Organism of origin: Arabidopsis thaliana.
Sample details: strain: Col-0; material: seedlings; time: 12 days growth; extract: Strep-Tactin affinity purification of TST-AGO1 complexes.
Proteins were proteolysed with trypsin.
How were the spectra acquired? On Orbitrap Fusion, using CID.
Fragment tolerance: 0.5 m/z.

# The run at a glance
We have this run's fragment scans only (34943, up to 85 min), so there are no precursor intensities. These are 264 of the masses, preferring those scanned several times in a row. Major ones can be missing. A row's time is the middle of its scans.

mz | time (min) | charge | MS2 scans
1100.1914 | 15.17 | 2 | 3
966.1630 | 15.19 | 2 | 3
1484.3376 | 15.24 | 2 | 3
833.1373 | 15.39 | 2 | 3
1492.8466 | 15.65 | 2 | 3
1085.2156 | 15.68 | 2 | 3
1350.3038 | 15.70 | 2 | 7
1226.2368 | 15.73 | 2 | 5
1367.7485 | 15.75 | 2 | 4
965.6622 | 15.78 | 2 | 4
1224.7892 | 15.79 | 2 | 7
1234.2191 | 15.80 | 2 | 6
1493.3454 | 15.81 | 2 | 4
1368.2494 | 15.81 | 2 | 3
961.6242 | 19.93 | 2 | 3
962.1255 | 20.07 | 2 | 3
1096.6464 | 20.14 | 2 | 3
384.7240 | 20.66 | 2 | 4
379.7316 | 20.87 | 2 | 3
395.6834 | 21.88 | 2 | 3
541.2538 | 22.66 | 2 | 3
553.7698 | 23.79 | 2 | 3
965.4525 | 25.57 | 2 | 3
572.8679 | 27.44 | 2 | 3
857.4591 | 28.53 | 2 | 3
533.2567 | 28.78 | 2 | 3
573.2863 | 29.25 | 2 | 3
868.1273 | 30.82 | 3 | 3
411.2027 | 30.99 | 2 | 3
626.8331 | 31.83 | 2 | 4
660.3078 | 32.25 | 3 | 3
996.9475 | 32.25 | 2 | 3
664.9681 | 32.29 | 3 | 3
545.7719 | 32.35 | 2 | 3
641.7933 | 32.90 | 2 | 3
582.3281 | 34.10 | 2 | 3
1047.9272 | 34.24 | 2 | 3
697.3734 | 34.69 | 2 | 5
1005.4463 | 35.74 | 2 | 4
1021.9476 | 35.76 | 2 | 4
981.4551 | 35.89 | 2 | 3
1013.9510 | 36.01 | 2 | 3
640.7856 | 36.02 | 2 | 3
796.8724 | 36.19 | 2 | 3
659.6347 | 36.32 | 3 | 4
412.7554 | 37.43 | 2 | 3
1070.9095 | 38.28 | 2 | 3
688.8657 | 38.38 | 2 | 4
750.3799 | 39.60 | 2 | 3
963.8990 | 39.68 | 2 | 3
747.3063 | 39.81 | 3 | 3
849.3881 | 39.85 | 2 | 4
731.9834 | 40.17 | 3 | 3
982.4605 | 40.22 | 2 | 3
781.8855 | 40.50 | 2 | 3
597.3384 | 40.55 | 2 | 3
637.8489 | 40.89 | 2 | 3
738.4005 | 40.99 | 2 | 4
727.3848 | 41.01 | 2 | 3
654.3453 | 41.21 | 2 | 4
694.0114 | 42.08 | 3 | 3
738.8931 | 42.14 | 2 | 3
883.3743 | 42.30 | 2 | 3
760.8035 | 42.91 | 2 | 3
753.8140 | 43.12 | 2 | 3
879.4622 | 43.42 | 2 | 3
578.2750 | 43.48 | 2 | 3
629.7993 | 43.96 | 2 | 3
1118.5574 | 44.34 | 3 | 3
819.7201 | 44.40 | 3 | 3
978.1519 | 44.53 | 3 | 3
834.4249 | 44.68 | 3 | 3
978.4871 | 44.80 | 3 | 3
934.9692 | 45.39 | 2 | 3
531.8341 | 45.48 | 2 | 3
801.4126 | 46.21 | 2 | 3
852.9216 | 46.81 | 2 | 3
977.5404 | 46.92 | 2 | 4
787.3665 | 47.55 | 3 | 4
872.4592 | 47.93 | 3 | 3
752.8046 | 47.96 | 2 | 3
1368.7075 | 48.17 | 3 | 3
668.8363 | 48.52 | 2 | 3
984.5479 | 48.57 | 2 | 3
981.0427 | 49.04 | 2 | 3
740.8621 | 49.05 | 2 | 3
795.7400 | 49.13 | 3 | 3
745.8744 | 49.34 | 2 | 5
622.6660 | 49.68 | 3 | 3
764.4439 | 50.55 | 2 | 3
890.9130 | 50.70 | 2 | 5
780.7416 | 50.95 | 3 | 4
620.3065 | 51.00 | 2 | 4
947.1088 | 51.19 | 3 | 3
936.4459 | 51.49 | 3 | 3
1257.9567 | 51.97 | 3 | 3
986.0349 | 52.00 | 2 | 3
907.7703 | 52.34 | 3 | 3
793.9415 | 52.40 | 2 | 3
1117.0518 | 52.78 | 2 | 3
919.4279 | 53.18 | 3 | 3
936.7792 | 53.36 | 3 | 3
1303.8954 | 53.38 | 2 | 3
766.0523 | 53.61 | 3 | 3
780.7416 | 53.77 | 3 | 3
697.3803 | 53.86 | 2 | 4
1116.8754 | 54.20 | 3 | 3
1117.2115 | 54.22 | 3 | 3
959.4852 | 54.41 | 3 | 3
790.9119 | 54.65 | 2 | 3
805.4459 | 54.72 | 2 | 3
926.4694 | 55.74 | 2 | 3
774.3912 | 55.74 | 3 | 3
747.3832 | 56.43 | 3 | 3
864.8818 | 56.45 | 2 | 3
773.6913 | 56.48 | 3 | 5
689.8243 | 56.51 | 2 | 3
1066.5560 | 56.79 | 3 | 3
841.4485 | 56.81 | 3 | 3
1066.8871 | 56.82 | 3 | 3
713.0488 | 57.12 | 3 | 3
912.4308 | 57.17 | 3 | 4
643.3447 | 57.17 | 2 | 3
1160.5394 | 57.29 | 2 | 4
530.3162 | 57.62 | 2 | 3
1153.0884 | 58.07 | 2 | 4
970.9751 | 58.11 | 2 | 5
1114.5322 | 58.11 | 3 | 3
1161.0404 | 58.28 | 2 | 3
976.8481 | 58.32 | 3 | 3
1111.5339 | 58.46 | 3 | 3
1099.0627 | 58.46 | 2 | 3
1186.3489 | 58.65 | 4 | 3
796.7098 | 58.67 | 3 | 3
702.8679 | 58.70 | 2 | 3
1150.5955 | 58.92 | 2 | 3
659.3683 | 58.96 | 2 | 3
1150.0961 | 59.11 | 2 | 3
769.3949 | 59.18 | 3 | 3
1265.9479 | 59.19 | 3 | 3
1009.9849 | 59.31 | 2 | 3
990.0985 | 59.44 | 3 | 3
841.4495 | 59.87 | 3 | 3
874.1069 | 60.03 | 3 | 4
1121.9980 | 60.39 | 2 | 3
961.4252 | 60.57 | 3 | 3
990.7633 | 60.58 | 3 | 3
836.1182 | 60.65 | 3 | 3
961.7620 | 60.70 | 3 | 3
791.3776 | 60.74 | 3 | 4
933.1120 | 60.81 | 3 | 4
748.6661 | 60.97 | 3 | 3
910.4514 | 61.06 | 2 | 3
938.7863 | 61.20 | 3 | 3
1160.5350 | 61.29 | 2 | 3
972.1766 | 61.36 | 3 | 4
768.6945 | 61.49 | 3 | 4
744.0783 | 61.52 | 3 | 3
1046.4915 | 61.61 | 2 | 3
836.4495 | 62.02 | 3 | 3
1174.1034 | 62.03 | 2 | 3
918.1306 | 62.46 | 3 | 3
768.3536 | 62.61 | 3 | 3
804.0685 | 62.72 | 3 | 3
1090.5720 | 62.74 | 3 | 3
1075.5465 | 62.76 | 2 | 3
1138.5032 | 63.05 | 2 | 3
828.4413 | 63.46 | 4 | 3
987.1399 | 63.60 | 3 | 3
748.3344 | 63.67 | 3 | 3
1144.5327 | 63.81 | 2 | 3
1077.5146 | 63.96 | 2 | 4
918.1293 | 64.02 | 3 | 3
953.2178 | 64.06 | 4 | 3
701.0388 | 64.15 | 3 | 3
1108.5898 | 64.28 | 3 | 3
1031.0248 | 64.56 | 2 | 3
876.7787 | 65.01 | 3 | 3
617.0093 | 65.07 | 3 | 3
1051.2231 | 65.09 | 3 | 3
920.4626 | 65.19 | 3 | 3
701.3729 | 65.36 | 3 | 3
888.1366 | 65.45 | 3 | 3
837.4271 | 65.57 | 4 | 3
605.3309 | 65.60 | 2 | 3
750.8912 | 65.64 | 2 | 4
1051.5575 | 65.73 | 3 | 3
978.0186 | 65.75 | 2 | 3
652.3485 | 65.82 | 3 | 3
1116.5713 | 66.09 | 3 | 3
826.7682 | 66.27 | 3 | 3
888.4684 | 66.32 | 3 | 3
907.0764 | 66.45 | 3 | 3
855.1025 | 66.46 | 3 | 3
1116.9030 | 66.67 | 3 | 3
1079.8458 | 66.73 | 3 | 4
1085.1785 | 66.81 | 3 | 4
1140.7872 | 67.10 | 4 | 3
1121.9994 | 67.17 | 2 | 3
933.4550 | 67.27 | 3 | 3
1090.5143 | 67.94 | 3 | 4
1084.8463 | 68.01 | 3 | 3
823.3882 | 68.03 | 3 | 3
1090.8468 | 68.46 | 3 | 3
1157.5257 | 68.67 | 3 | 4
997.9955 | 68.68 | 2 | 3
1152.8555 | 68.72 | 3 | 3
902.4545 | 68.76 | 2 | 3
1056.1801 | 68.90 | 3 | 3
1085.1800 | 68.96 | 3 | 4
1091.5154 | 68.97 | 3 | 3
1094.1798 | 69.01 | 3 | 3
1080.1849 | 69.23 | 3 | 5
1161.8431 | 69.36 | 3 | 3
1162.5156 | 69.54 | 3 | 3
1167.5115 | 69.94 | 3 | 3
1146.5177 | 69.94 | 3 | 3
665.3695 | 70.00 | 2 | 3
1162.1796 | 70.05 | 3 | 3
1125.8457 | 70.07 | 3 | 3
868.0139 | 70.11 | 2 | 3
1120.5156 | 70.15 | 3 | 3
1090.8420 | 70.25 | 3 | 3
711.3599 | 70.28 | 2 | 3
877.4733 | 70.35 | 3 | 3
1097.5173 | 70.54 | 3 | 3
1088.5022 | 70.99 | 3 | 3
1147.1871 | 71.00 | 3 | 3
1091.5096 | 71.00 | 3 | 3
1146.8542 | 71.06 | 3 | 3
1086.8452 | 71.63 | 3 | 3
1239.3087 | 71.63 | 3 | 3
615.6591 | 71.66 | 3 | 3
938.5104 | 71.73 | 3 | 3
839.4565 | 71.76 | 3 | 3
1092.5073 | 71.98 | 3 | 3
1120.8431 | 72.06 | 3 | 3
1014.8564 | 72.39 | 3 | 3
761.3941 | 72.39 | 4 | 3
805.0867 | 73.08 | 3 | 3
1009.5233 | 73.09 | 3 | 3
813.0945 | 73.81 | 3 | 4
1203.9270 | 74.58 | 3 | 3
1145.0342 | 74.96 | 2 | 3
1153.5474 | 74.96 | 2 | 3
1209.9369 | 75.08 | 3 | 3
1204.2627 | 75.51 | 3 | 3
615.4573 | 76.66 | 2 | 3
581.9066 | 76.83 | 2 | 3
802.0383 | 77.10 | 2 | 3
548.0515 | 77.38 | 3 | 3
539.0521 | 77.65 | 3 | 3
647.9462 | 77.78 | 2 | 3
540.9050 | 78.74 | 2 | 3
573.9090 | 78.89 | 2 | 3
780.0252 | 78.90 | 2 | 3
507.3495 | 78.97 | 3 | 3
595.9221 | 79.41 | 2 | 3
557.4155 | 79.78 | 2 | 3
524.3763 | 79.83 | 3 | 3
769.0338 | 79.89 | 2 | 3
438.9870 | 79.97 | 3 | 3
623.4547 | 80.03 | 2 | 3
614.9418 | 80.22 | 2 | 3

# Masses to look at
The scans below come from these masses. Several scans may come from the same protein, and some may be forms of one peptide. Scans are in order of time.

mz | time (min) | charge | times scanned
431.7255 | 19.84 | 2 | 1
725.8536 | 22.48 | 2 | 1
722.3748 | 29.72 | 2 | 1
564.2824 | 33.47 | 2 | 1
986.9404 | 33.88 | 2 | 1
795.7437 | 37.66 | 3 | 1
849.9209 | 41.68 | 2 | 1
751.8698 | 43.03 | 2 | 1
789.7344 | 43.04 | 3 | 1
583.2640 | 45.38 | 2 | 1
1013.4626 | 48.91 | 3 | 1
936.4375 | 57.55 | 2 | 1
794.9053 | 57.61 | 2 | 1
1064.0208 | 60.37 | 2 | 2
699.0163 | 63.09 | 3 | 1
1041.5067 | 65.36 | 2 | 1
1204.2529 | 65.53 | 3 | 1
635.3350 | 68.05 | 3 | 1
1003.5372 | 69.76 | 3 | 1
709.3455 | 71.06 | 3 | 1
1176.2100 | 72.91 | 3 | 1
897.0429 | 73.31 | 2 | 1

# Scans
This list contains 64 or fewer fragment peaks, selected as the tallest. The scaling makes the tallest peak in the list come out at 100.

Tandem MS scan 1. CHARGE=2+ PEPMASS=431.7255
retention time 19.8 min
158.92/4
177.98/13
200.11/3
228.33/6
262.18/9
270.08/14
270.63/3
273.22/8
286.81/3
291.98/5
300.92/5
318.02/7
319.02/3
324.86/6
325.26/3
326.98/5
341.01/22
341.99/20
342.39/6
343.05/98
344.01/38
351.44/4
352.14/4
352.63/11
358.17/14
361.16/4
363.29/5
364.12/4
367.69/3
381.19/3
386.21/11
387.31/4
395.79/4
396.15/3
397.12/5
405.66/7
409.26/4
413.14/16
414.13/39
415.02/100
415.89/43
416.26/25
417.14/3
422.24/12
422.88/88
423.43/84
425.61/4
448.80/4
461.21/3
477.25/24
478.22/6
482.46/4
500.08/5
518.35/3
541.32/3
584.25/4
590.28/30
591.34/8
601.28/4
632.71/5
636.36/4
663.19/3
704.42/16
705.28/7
Marked peaks: y2 262.18; b3 273.22; y6++ 352.63; y3 363.29; b4 386.21; b4 isotope 387.31; parent-H2O++ 422.88; y4 477.25; y4 isotope 478.22; b6-NH3 584.25; y5 590.28; y5 isotope 591.34; b6 601.28; y6 704.42; y6 isotope 705.28
First choice: TGNLNTSR
Confidence: almost certain
Not ruled out: none

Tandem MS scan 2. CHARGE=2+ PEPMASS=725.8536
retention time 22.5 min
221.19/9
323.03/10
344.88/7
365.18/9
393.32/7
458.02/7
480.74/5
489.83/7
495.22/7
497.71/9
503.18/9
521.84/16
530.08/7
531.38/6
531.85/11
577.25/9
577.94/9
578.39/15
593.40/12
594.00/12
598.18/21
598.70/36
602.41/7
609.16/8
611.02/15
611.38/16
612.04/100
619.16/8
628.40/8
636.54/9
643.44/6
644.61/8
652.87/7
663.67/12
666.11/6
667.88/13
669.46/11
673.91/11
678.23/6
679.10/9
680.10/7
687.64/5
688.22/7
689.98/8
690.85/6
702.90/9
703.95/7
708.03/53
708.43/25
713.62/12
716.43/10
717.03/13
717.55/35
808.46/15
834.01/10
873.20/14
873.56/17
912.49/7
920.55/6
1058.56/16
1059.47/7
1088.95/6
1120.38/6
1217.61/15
Marked peaks: b4 393.32; y5 578.39; y10++ 598.70; b6 643.44; b12++ 652.87; parent-H2O++ 717.03; y7 808.46; b8 873.56; y9 1058.56; y9 isotope 1059.47; b11 1217.61
First choice: VGVHHLDDSQQ[+0.9840]SK
Confidence: more likely than not
Not ruled out: VGVHHLDDSQ[+0.9840]QSK (less likely)
The doubt is over which residue is modified.

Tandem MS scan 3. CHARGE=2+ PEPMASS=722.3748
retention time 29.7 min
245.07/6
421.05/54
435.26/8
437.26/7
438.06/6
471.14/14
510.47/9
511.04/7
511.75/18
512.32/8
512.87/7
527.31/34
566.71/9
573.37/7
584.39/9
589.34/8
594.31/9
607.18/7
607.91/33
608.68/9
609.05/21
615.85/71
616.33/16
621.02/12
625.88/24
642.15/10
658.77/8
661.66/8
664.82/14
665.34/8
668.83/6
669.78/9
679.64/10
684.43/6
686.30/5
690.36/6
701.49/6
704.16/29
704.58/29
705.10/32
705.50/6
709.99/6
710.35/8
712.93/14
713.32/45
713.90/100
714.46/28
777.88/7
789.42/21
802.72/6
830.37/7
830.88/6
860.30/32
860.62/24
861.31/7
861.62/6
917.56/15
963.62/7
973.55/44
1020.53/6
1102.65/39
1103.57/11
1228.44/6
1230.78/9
Marked peaks: y2-NH3 245.07; b4 471.14; y4 527.31; b5 584.39; y10++ 615.85; y5 642.15; y11++ 665.34; parent-H2O++ 713.32; y6 789.42; b7 802.72; y7 860.30; b8 917.56; y8 973.55; y9 1102.65; y9 isotope 1103.57; y10 1230.78
First choice: NVKEIAFDQHSR
Confidence: almost certain
Not ruled out: none

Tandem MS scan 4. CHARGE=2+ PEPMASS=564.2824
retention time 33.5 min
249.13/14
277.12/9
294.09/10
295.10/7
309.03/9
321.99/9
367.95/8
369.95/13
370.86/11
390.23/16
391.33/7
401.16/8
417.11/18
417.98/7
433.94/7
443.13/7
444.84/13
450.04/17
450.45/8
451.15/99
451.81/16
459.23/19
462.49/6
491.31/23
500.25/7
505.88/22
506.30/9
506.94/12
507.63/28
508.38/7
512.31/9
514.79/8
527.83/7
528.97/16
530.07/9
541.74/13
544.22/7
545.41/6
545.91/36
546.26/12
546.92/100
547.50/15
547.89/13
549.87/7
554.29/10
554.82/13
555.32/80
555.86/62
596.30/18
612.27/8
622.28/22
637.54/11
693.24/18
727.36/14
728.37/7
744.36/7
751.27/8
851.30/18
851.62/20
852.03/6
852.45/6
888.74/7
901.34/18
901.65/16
Marked peaks: a2 249.13; b2 277.12; y4 390.23; b4-H2O 417.11; b4-H2O isotope 417.98; y5 491.31; b5 506.30; parent-H2O++ 555.32; y6 622.28; y7 693.24; y9 851.30
First choice: LYSAAMTGSAR
Confidence: almost certain
Not ruled out: none

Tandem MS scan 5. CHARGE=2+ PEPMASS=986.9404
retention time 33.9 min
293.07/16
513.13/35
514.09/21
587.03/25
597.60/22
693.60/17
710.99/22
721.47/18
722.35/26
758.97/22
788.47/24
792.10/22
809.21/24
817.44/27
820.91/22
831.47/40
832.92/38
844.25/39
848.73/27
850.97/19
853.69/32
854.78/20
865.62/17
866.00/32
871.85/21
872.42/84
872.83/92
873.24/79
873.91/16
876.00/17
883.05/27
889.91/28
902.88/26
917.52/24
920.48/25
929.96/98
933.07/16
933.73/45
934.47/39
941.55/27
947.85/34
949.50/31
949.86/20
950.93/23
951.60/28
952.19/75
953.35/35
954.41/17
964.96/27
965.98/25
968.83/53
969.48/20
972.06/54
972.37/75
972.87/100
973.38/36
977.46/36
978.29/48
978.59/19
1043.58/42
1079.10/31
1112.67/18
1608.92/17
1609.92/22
Marked peaks: nothing assigned
First choice: unassigned

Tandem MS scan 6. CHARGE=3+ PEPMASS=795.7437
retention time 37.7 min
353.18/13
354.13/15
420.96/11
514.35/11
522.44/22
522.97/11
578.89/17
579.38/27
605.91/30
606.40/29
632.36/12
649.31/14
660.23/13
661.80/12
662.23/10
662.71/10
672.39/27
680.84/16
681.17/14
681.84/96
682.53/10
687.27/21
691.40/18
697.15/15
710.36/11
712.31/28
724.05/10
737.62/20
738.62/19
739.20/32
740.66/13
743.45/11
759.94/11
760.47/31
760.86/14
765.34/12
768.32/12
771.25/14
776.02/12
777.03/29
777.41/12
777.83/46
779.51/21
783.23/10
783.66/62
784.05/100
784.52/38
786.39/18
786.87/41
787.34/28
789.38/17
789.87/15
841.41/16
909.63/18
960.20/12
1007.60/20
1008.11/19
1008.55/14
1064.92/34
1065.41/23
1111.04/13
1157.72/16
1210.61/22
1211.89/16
Marked peaks: b3-H2O or b6++ 353.18; b3-NH3 354.13; y10++ 605.91; y11++ 662.23; y6 710.36; b7-H2O 787.34; y15++ 909.63; y17++ 1007.60; y18++ 1064.92; y10 1210.61
First choice: QQNPVHTQQLPDKC[+57.0215]YTLSVK at M+1
Confidence: more likely than not
Not ruled out: none

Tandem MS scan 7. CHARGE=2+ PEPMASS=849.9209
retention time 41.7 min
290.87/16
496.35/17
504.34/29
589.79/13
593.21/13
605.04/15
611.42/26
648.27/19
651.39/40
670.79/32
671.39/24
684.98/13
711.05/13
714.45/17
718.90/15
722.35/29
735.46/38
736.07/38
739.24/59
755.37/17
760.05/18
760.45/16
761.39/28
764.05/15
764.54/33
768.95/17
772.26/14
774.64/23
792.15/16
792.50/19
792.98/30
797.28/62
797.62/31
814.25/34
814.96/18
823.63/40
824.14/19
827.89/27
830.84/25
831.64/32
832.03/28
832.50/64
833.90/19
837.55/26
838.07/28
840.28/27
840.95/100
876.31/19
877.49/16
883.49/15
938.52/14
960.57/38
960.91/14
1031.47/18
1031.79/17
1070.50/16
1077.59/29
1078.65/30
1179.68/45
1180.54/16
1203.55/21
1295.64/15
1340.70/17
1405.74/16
Marked peaks: b5 496.35; b11++ 605.04; b6 611.42; y5 651.39; y11++ 670.79; y12++ 714.45; b7-NH3 722.35; b7 739.24; y6 764.54; parent-H2O++ 840.95; y8 960.57; y10 1203.55; b12 1295.64; y11 1340.70
First choice: ASISHDQPVLC[+57.0215]SAWK
Confidence: almost certain
Not ruled out: none

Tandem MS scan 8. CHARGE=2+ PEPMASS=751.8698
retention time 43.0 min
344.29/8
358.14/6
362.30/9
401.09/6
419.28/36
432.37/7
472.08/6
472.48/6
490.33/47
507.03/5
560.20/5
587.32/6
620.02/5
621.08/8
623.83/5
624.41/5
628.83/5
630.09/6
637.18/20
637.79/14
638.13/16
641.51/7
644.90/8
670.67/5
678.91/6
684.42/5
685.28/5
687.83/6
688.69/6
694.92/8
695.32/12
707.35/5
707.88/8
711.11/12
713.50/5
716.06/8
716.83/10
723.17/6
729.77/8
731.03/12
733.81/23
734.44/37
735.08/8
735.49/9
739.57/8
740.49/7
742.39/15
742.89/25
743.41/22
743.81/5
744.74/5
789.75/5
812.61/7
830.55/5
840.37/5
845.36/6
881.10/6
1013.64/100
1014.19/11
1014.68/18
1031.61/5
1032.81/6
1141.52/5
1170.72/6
Marked peaks: b3-H2O 344.29; y3 358.14; b3 362.30; b4 419.28; b5 490.33; b6 587.32; y13++ 644.90; y14++ 695.32; parent-H2O++ 742.89; b9-H2O 812.61; b9 830.55; y8 845.36; y10 1013.64; b11 1031.61; y12 1141.52
First choice: [+42.0106]-ATFGAPATANSNPNK
Confidence: almost certain
Not ruled out: none

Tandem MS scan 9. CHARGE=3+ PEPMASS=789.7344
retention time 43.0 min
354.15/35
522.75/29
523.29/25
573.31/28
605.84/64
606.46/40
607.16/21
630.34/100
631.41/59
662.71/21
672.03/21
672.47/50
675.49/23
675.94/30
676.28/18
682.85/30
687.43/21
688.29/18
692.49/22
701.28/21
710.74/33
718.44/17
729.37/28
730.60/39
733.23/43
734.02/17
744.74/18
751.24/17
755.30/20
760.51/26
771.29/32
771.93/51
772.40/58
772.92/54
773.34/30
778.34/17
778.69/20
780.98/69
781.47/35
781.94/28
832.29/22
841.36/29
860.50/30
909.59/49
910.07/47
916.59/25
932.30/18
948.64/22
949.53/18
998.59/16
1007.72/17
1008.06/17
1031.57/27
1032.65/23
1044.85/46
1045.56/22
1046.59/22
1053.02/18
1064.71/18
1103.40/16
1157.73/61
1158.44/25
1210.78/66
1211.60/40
Marked peaks: b3 354.15; y10++ 605.84; y11++ 662.71; y17+++ 672.47; b6 687.43; y6-H2O 692.49; y6 710.74; a7 760.51; y14++ 841.36; y15++ 909.59; b8 916.59; y8 998.59; y17++ 1007.72; y18++ 1064.71; b10 1157.73; y10 1210.78; y10 isotope 1211.60
First choice: [-17.0265]-QQNPVHTQQLPDKC[+57.0215]YTLSVK
Confidence: highly likely
Not ruled out: none

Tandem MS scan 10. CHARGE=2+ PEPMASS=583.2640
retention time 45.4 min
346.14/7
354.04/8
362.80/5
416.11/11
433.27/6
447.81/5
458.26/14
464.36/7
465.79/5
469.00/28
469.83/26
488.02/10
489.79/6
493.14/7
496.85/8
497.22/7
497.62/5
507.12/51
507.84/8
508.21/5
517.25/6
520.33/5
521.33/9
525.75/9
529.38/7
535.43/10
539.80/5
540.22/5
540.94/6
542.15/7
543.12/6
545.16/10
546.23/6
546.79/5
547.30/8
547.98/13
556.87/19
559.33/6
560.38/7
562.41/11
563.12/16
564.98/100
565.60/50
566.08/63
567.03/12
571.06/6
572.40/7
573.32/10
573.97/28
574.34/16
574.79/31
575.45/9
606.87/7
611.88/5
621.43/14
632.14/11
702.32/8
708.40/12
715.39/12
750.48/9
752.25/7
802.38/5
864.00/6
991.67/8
Marked peaks: y3 346.14; b3 416.11; y4 433.27; b4 545.16; parent-H2O++ 574.34; y6 621.43; b5 632.14; y7 750.48; b7-H2O 802.38
First choice: [+42.0106]-MELESTSNGR
Confidence: highly likely
Not ruled out: none

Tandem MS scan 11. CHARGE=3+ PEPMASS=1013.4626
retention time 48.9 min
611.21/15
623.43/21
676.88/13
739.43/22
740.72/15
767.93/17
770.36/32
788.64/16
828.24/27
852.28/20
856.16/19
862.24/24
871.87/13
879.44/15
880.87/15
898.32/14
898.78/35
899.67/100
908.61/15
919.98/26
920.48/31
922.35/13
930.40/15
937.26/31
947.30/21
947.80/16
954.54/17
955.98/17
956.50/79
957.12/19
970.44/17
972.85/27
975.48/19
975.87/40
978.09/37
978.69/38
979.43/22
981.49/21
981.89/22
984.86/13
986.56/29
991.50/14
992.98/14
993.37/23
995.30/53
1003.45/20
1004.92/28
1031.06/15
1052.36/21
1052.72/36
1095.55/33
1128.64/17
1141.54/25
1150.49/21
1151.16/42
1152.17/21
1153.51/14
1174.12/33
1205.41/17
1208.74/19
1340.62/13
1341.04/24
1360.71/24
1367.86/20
Marked peaks: b6 or y17+++ 611.21; y6 623.43; b7 739.43; y7 770.36; b16++ 898.78; b17++ 955.98; y9 970.44; y19++ 1052.72; y11 1128.64; y21++ 1150.49; b22++ or b11 1208.74; y24++ or y13-H2O 1340.62
First choice: ASISHDQPVLC[+57.0215]SAWKDDGTTVFSGGC[+57.0215]DK
Confidence: highly likely
Not ruled out: none

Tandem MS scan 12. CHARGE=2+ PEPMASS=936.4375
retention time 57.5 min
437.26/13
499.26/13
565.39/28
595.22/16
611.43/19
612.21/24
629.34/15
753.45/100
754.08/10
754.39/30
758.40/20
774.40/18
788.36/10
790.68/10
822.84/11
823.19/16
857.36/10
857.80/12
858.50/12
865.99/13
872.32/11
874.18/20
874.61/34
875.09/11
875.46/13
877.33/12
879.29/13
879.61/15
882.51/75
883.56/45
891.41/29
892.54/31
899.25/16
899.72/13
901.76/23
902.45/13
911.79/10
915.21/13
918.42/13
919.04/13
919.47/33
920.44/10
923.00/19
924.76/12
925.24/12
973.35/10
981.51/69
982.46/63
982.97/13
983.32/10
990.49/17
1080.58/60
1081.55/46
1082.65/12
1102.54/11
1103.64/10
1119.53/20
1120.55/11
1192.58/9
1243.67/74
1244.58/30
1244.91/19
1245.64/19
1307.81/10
Marked peaks: y3 437.26; b5-NH3 499.26; y4 565.39; b6-H2O 611.43; b6 629.34; y6 753.45; b7-H2O 774.40; y7 882.51; y7 isotope 883.56; b8 891.41; y8 981.51; b9 990.49; y9 1080.58; y9 isotope 1081.55; b10-NH3 1102.54; b10 1119.53; b10 isotope 1120.55; y10 1243.67; y10 isotope 1244.58; b12 1307.81
First choice: SAENNLYVVEGMQFDR
Confidence: almost certain
Not ruled out: none

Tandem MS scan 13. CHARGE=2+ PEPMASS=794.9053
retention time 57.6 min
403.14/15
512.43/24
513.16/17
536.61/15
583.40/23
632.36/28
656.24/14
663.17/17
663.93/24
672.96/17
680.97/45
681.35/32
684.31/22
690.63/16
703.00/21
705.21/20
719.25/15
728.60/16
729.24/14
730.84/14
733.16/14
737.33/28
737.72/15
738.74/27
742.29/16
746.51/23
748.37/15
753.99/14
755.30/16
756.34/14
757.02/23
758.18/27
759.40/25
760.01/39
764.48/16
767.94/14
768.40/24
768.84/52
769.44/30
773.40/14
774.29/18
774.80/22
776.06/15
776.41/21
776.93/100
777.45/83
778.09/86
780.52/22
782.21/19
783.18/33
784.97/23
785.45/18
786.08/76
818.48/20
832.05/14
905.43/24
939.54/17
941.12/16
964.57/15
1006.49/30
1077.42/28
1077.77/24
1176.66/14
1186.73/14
Marked peaks: y3 403.14; b5 512.43; b6 583.40; y5 632.36; b7 684.31; parent-H2O++ 786.08; y6 818.48; y7 905.43; b9-H2O 939.54; y8 1006.49; y9 1077.42; y10 1176.66; b11 1186.73
First choice: ADILVATSWDNQ[+0.9840]VR
Confidence: more likely than not
Not ruled out: ADILVATSWDN[+0.9840]QVR (less likely)
The doubt is over which residue is modified.

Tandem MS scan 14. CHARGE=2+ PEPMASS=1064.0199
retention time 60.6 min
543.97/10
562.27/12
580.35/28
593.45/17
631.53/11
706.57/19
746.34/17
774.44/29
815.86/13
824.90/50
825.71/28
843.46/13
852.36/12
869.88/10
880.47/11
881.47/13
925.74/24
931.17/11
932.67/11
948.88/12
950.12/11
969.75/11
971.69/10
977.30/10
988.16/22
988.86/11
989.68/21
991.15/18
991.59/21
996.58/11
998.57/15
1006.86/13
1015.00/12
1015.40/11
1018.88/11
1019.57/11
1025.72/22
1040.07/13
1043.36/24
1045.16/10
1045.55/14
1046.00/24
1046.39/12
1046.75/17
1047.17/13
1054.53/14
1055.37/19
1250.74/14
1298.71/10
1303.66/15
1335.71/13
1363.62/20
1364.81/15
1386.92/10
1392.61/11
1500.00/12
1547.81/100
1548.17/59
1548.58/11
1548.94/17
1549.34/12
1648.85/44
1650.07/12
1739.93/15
Marked peaks: b5-H2O 562.27; b5 580.35; y5 593.45; y6 706.57; b7-H2O 746.34; y15++ 774.44; y16++ 824.90; b8-H2O 843.46; y8 880.47; b9 932.67; parent-H2O++ 1055.37; y13 1363.62; y13 isotope 1364.81; y15 1547.81; y16 1648.85
First choice: SYEVTPSPADSISSLSFSPR
Confidence: highly likely
Not ruled out: none

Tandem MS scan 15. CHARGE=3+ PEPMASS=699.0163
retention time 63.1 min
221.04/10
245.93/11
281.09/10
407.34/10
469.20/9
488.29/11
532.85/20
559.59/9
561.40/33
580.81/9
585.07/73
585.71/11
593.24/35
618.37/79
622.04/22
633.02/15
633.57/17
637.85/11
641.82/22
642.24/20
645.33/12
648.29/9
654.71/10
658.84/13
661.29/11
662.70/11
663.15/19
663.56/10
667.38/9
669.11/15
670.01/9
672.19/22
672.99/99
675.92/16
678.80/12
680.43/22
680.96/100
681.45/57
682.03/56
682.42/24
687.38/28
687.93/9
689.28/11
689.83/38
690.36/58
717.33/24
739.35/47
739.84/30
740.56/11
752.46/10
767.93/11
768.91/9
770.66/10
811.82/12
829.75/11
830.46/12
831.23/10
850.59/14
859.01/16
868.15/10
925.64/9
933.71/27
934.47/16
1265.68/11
Marked peaks: y5 561.40; b5 593.24; y6 618.37; b11++ 633.57; b12-H2O++ 680.96; b12++ 689.83; b6 690.36; y7 717.33; b13++ 739.35; b14++ 767.93; b15++ 811.82; y8 830.46; b16-H2O++ 859.01; b16++ 868.15; b11 1265.68
First choice: C[+71.0371]VTAFPDQQGFLVGSIEGR
Confidence: less likely
Not ruled out: none

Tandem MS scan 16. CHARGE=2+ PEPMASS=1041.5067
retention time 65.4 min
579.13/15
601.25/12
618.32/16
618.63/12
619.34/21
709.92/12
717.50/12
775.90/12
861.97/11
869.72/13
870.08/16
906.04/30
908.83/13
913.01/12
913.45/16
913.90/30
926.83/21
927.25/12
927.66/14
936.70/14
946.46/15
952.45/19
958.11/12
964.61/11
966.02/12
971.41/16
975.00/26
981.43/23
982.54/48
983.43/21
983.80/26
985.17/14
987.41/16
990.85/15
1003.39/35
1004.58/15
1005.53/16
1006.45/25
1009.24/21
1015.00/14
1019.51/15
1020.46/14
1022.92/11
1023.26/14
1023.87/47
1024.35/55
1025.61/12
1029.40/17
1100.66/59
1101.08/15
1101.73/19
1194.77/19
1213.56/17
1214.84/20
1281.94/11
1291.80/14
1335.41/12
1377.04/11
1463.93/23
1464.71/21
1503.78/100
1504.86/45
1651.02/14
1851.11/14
Marked peaks: nothing assigned
First choice: unknown

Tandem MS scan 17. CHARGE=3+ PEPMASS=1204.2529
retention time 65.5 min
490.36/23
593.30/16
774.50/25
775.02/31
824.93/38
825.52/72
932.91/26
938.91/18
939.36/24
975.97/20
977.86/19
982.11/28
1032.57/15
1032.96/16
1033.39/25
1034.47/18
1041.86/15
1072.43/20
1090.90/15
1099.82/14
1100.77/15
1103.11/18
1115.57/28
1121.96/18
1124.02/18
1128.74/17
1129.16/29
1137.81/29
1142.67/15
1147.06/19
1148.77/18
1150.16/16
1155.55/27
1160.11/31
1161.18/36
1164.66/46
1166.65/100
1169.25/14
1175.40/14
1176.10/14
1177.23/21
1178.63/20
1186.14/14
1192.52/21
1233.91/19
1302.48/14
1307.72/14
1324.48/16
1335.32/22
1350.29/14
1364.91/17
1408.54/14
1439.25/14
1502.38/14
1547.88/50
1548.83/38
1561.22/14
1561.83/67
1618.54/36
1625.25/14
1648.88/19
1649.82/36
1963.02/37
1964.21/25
Against scan 14, the neutral mass is about 1483.71 Da heavier. The peaks in common include scan 14's y5, y15, y15++, y16 and y16++.
Marked peaks: b5 490.36; y5 593.30; y15++ 774.50; y16++ 824.93; b18++ 932.91; y18++ 939.36; b19++ 982.11; b20++ 1032.96; b22-H2O++ 1115.57; y34+++ 1166.65; y11-NH3 1178.63; y23++ 1233.91; y15 1547.88; y15 isotope 1548.83; y30++ 1561.22; y32++ 1625.25; y16 1648.88; b19 1963.02; b19 isotope 1964.21
First choice: [+42.0106]-ATFGAPATANSNPNKSYEVTPSPADSISSLSFSPR
Confidence: about even
Not ruled out: none

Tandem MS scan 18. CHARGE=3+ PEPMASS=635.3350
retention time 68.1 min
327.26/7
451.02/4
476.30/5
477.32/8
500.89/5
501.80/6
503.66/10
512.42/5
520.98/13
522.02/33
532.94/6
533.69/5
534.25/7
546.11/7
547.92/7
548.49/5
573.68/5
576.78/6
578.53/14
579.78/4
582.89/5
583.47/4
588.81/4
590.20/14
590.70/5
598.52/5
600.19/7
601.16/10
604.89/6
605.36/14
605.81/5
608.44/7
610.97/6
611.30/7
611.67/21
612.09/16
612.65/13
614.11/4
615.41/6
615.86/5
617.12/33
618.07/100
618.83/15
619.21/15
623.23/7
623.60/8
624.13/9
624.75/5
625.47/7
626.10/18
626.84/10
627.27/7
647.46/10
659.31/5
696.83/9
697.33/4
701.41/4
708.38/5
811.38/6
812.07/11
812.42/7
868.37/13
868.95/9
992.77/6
Marked peaks: nothing assigned
First choice: none found

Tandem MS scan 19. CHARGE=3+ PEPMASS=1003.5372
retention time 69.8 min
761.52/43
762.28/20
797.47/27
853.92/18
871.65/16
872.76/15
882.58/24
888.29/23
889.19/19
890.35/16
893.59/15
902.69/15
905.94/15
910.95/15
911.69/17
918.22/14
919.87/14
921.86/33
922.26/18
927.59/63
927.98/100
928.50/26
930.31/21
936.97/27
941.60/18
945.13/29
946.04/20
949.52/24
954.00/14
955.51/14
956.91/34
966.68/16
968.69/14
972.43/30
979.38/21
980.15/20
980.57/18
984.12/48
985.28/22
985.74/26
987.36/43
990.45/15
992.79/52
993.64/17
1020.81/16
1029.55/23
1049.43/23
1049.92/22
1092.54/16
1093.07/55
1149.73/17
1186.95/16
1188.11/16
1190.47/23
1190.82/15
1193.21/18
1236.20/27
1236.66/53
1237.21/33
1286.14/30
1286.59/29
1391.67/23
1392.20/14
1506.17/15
Marked peaks: y7 or y16++ 797.47; y17++ 853.92; b9-H2O 893.59; y18++ or b9 911.69; y27+++ 927.98; y19++ 992.79; y20++ 1049.92; y21++ 1093.07; y22++ 1149.73; y23++ 1193.21; y24++ 1236.66; y25++ 1286.14
First choice: LNPLVSSLSLYDIANTPGVAADVGHIN[+0.9840]TR
Confidence: about even
Not ruled out: LNPLVSSLSLYDIAN[+0.9840]TPGVAADVGHINTR (less likely)
The doubt is over which residue is modified.

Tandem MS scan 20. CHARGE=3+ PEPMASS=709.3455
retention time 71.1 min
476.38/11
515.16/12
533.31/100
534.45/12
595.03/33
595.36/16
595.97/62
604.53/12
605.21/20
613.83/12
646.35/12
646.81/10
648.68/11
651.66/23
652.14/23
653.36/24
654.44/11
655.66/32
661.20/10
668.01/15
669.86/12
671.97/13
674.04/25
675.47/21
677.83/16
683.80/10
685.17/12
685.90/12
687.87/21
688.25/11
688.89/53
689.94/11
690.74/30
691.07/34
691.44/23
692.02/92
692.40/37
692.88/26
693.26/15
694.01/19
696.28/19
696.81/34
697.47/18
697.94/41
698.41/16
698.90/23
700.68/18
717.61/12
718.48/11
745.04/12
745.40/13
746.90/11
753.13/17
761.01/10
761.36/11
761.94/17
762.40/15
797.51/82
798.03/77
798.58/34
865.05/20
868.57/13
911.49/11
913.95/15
Marked peaks: b4 533.31; b4 isotope 534.45; b12++ 692.02; b6 753.13; y14++ 797.51
First choice: WEC[+57.0215]GGYDVSDVNRVRVSK
Confidence: about even
Not ruled out: none

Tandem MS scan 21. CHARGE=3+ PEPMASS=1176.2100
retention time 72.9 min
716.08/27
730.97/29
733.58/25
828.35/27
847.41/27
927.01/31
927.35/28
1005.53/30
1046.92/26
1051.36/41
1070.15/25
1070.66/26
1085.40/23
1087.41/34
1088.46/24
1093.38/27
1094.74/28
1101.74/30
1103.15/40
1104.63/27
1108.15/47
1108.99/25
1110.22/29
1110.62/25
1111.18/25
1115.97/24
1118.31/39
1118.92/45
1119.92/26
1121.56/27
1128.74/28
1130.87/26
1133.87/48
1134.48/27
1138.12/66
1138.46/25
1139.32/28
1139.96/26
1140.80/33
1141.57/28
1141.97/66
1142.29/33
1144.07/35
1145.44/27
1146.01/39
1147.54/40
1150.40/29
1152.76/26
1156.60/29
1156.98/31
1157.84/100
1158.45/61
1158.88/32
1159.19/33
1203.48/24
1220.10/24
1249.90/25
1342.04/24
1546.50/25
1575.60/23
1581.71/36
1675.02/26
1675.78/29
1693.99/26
Marked peaks: y16++ 847.41; y21++ 1046.92; y10 1051.36; y32+++ 1103.15; b22-H2O++ 1108.15; b15 1575.60; b31++ 1581.71; y16-H2O 1675.78; y16 1693.99
First choice: MSKEVEDSELADVAAVSAGNNDEIGNMIAEAMSK at M+1
Confidence: about even
Not ruled out: none

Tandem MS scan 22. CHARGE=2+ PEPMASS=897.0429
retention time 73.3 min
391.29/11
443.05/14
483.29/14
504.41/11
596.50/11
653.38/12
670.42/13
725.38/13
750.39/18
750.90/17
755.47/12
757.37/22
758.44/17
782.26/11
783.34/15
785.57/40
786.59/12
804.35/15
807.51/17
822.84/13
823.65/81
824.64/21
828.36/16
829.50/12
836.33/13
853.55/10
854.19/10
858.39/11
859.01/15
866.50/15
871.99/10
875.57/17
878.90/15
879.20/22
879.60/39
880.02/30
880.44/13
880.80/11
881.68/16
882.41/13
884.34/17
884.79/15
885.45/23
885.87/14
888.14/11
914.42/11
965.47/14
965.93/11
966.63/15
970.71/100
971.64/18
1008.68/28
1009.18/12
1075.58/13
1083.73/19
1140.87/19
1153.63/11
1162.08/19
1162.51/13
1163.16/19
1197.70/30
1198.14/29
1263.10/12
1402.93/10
Marked peaks: y3 391.29; y4 504.41; b7 596.50; b8 653.38; y7 785.57; y7 isotope 786.59; b10 823.65; b10 isotope 824.64; parent-H2O++ 888.14; y9 970.71; y9 isotope 971.64; b12 1008.68; y10 1083.73; y11 1140.87; y12 1197.70; b16 1402.93
First choice: VAILGAAGGIGQPLALLMK
Confidence: almost certain
Not ruled out: none

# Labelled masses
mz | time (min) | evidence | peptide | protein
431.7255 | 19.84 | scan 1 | TGNLNTSR | RNP1
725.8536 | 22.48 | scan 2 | VGVHHLDDSQQ[+0.9840]SK (site uncertain) | RAE1
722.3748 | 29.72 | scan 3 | NVKEIAFDQHSR | CPN60A1
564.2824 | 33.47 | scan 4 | LYSAAMTGSAR | TIM50
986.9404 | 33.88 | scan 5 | no label | -
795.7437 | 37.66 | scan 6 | QQNPVHTQQLPDKC[+57.0215]YTLSVK at M+1 (uncertain) | RAE1, if the peptide is right
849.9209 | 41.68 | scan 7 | ASISHDQPVLC[+57.0215]SAWK | RAE1
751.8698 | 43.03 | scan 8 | [+42.0106]-ATFGAPATANSNPNK | RAE1
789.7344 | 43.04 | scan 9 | [-17.0265]-QQNPVHTQQLPDKC[+57.0215]YTLSVK | RAE1
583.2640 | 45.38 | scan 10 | [+42.0106]-MELESTSNGR | ABCG12
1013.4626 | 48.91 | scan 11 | ASISHDQPVLC[+57.0215]SAWKDDGTTVFSGGC[+57.0215]DK | RAE1
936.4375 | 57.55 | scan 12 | SAENNLYVVEGMQFDR | CPN60B1 (or a close relative)
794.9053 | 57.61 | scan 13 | ADILVATSWDNQ[+0.9840]VR (site uncertain) | RAE1
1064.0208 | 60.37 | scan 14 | SYEVTPSPADSISSLSFSPR | RAE1
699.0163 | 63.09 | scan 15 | C[+71.0371]VTAFPDQQGFLVGSIEGR (only a guess) | RAE1, if the peptide is right
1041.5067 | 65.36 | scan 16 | no label | -
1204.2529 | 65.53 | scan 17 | [+42.0106]-ATFGAPATANSNPNKSYEVTPSPADSISSLSFSPR (uncertain) | RAE1, if the peptide is right
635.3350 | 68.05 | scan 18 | no label | -
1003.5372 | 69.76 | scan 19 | LNPLVSSLSLYDIANTPGVAADVGHIN[+0.9840]TR (only a guess) | At1g53240 (or a close relative), if the peptide is right
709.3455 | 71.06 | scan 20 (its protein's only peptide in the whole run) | WEC[+57.0215]GGYDVSDVNRVRVSK (uncertain) | Uncharacterized protein (A0A5S9WXY4), if the peptide is right (rests on one peptide)
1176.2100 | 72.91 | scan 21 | MSKEVEDSELADVAAVSAGNNDEIGNMIAEAMSK at M+1 (only a guess) | CPN60B1, if the peptide is right
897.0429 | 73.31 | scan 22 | VAILGAAGGIGQPLALLMK | At1g53240

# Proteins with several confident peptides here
- Scans 2, 7, 8, 9, 11, 13 and 14: 7 peptides of Protein RAE1 (RAE1, Q38942). These scans cover residues 2-50, 67-94, 145-164 and 221-233 of its 349 residues. Scans 6, 15 and 17 may belong here too.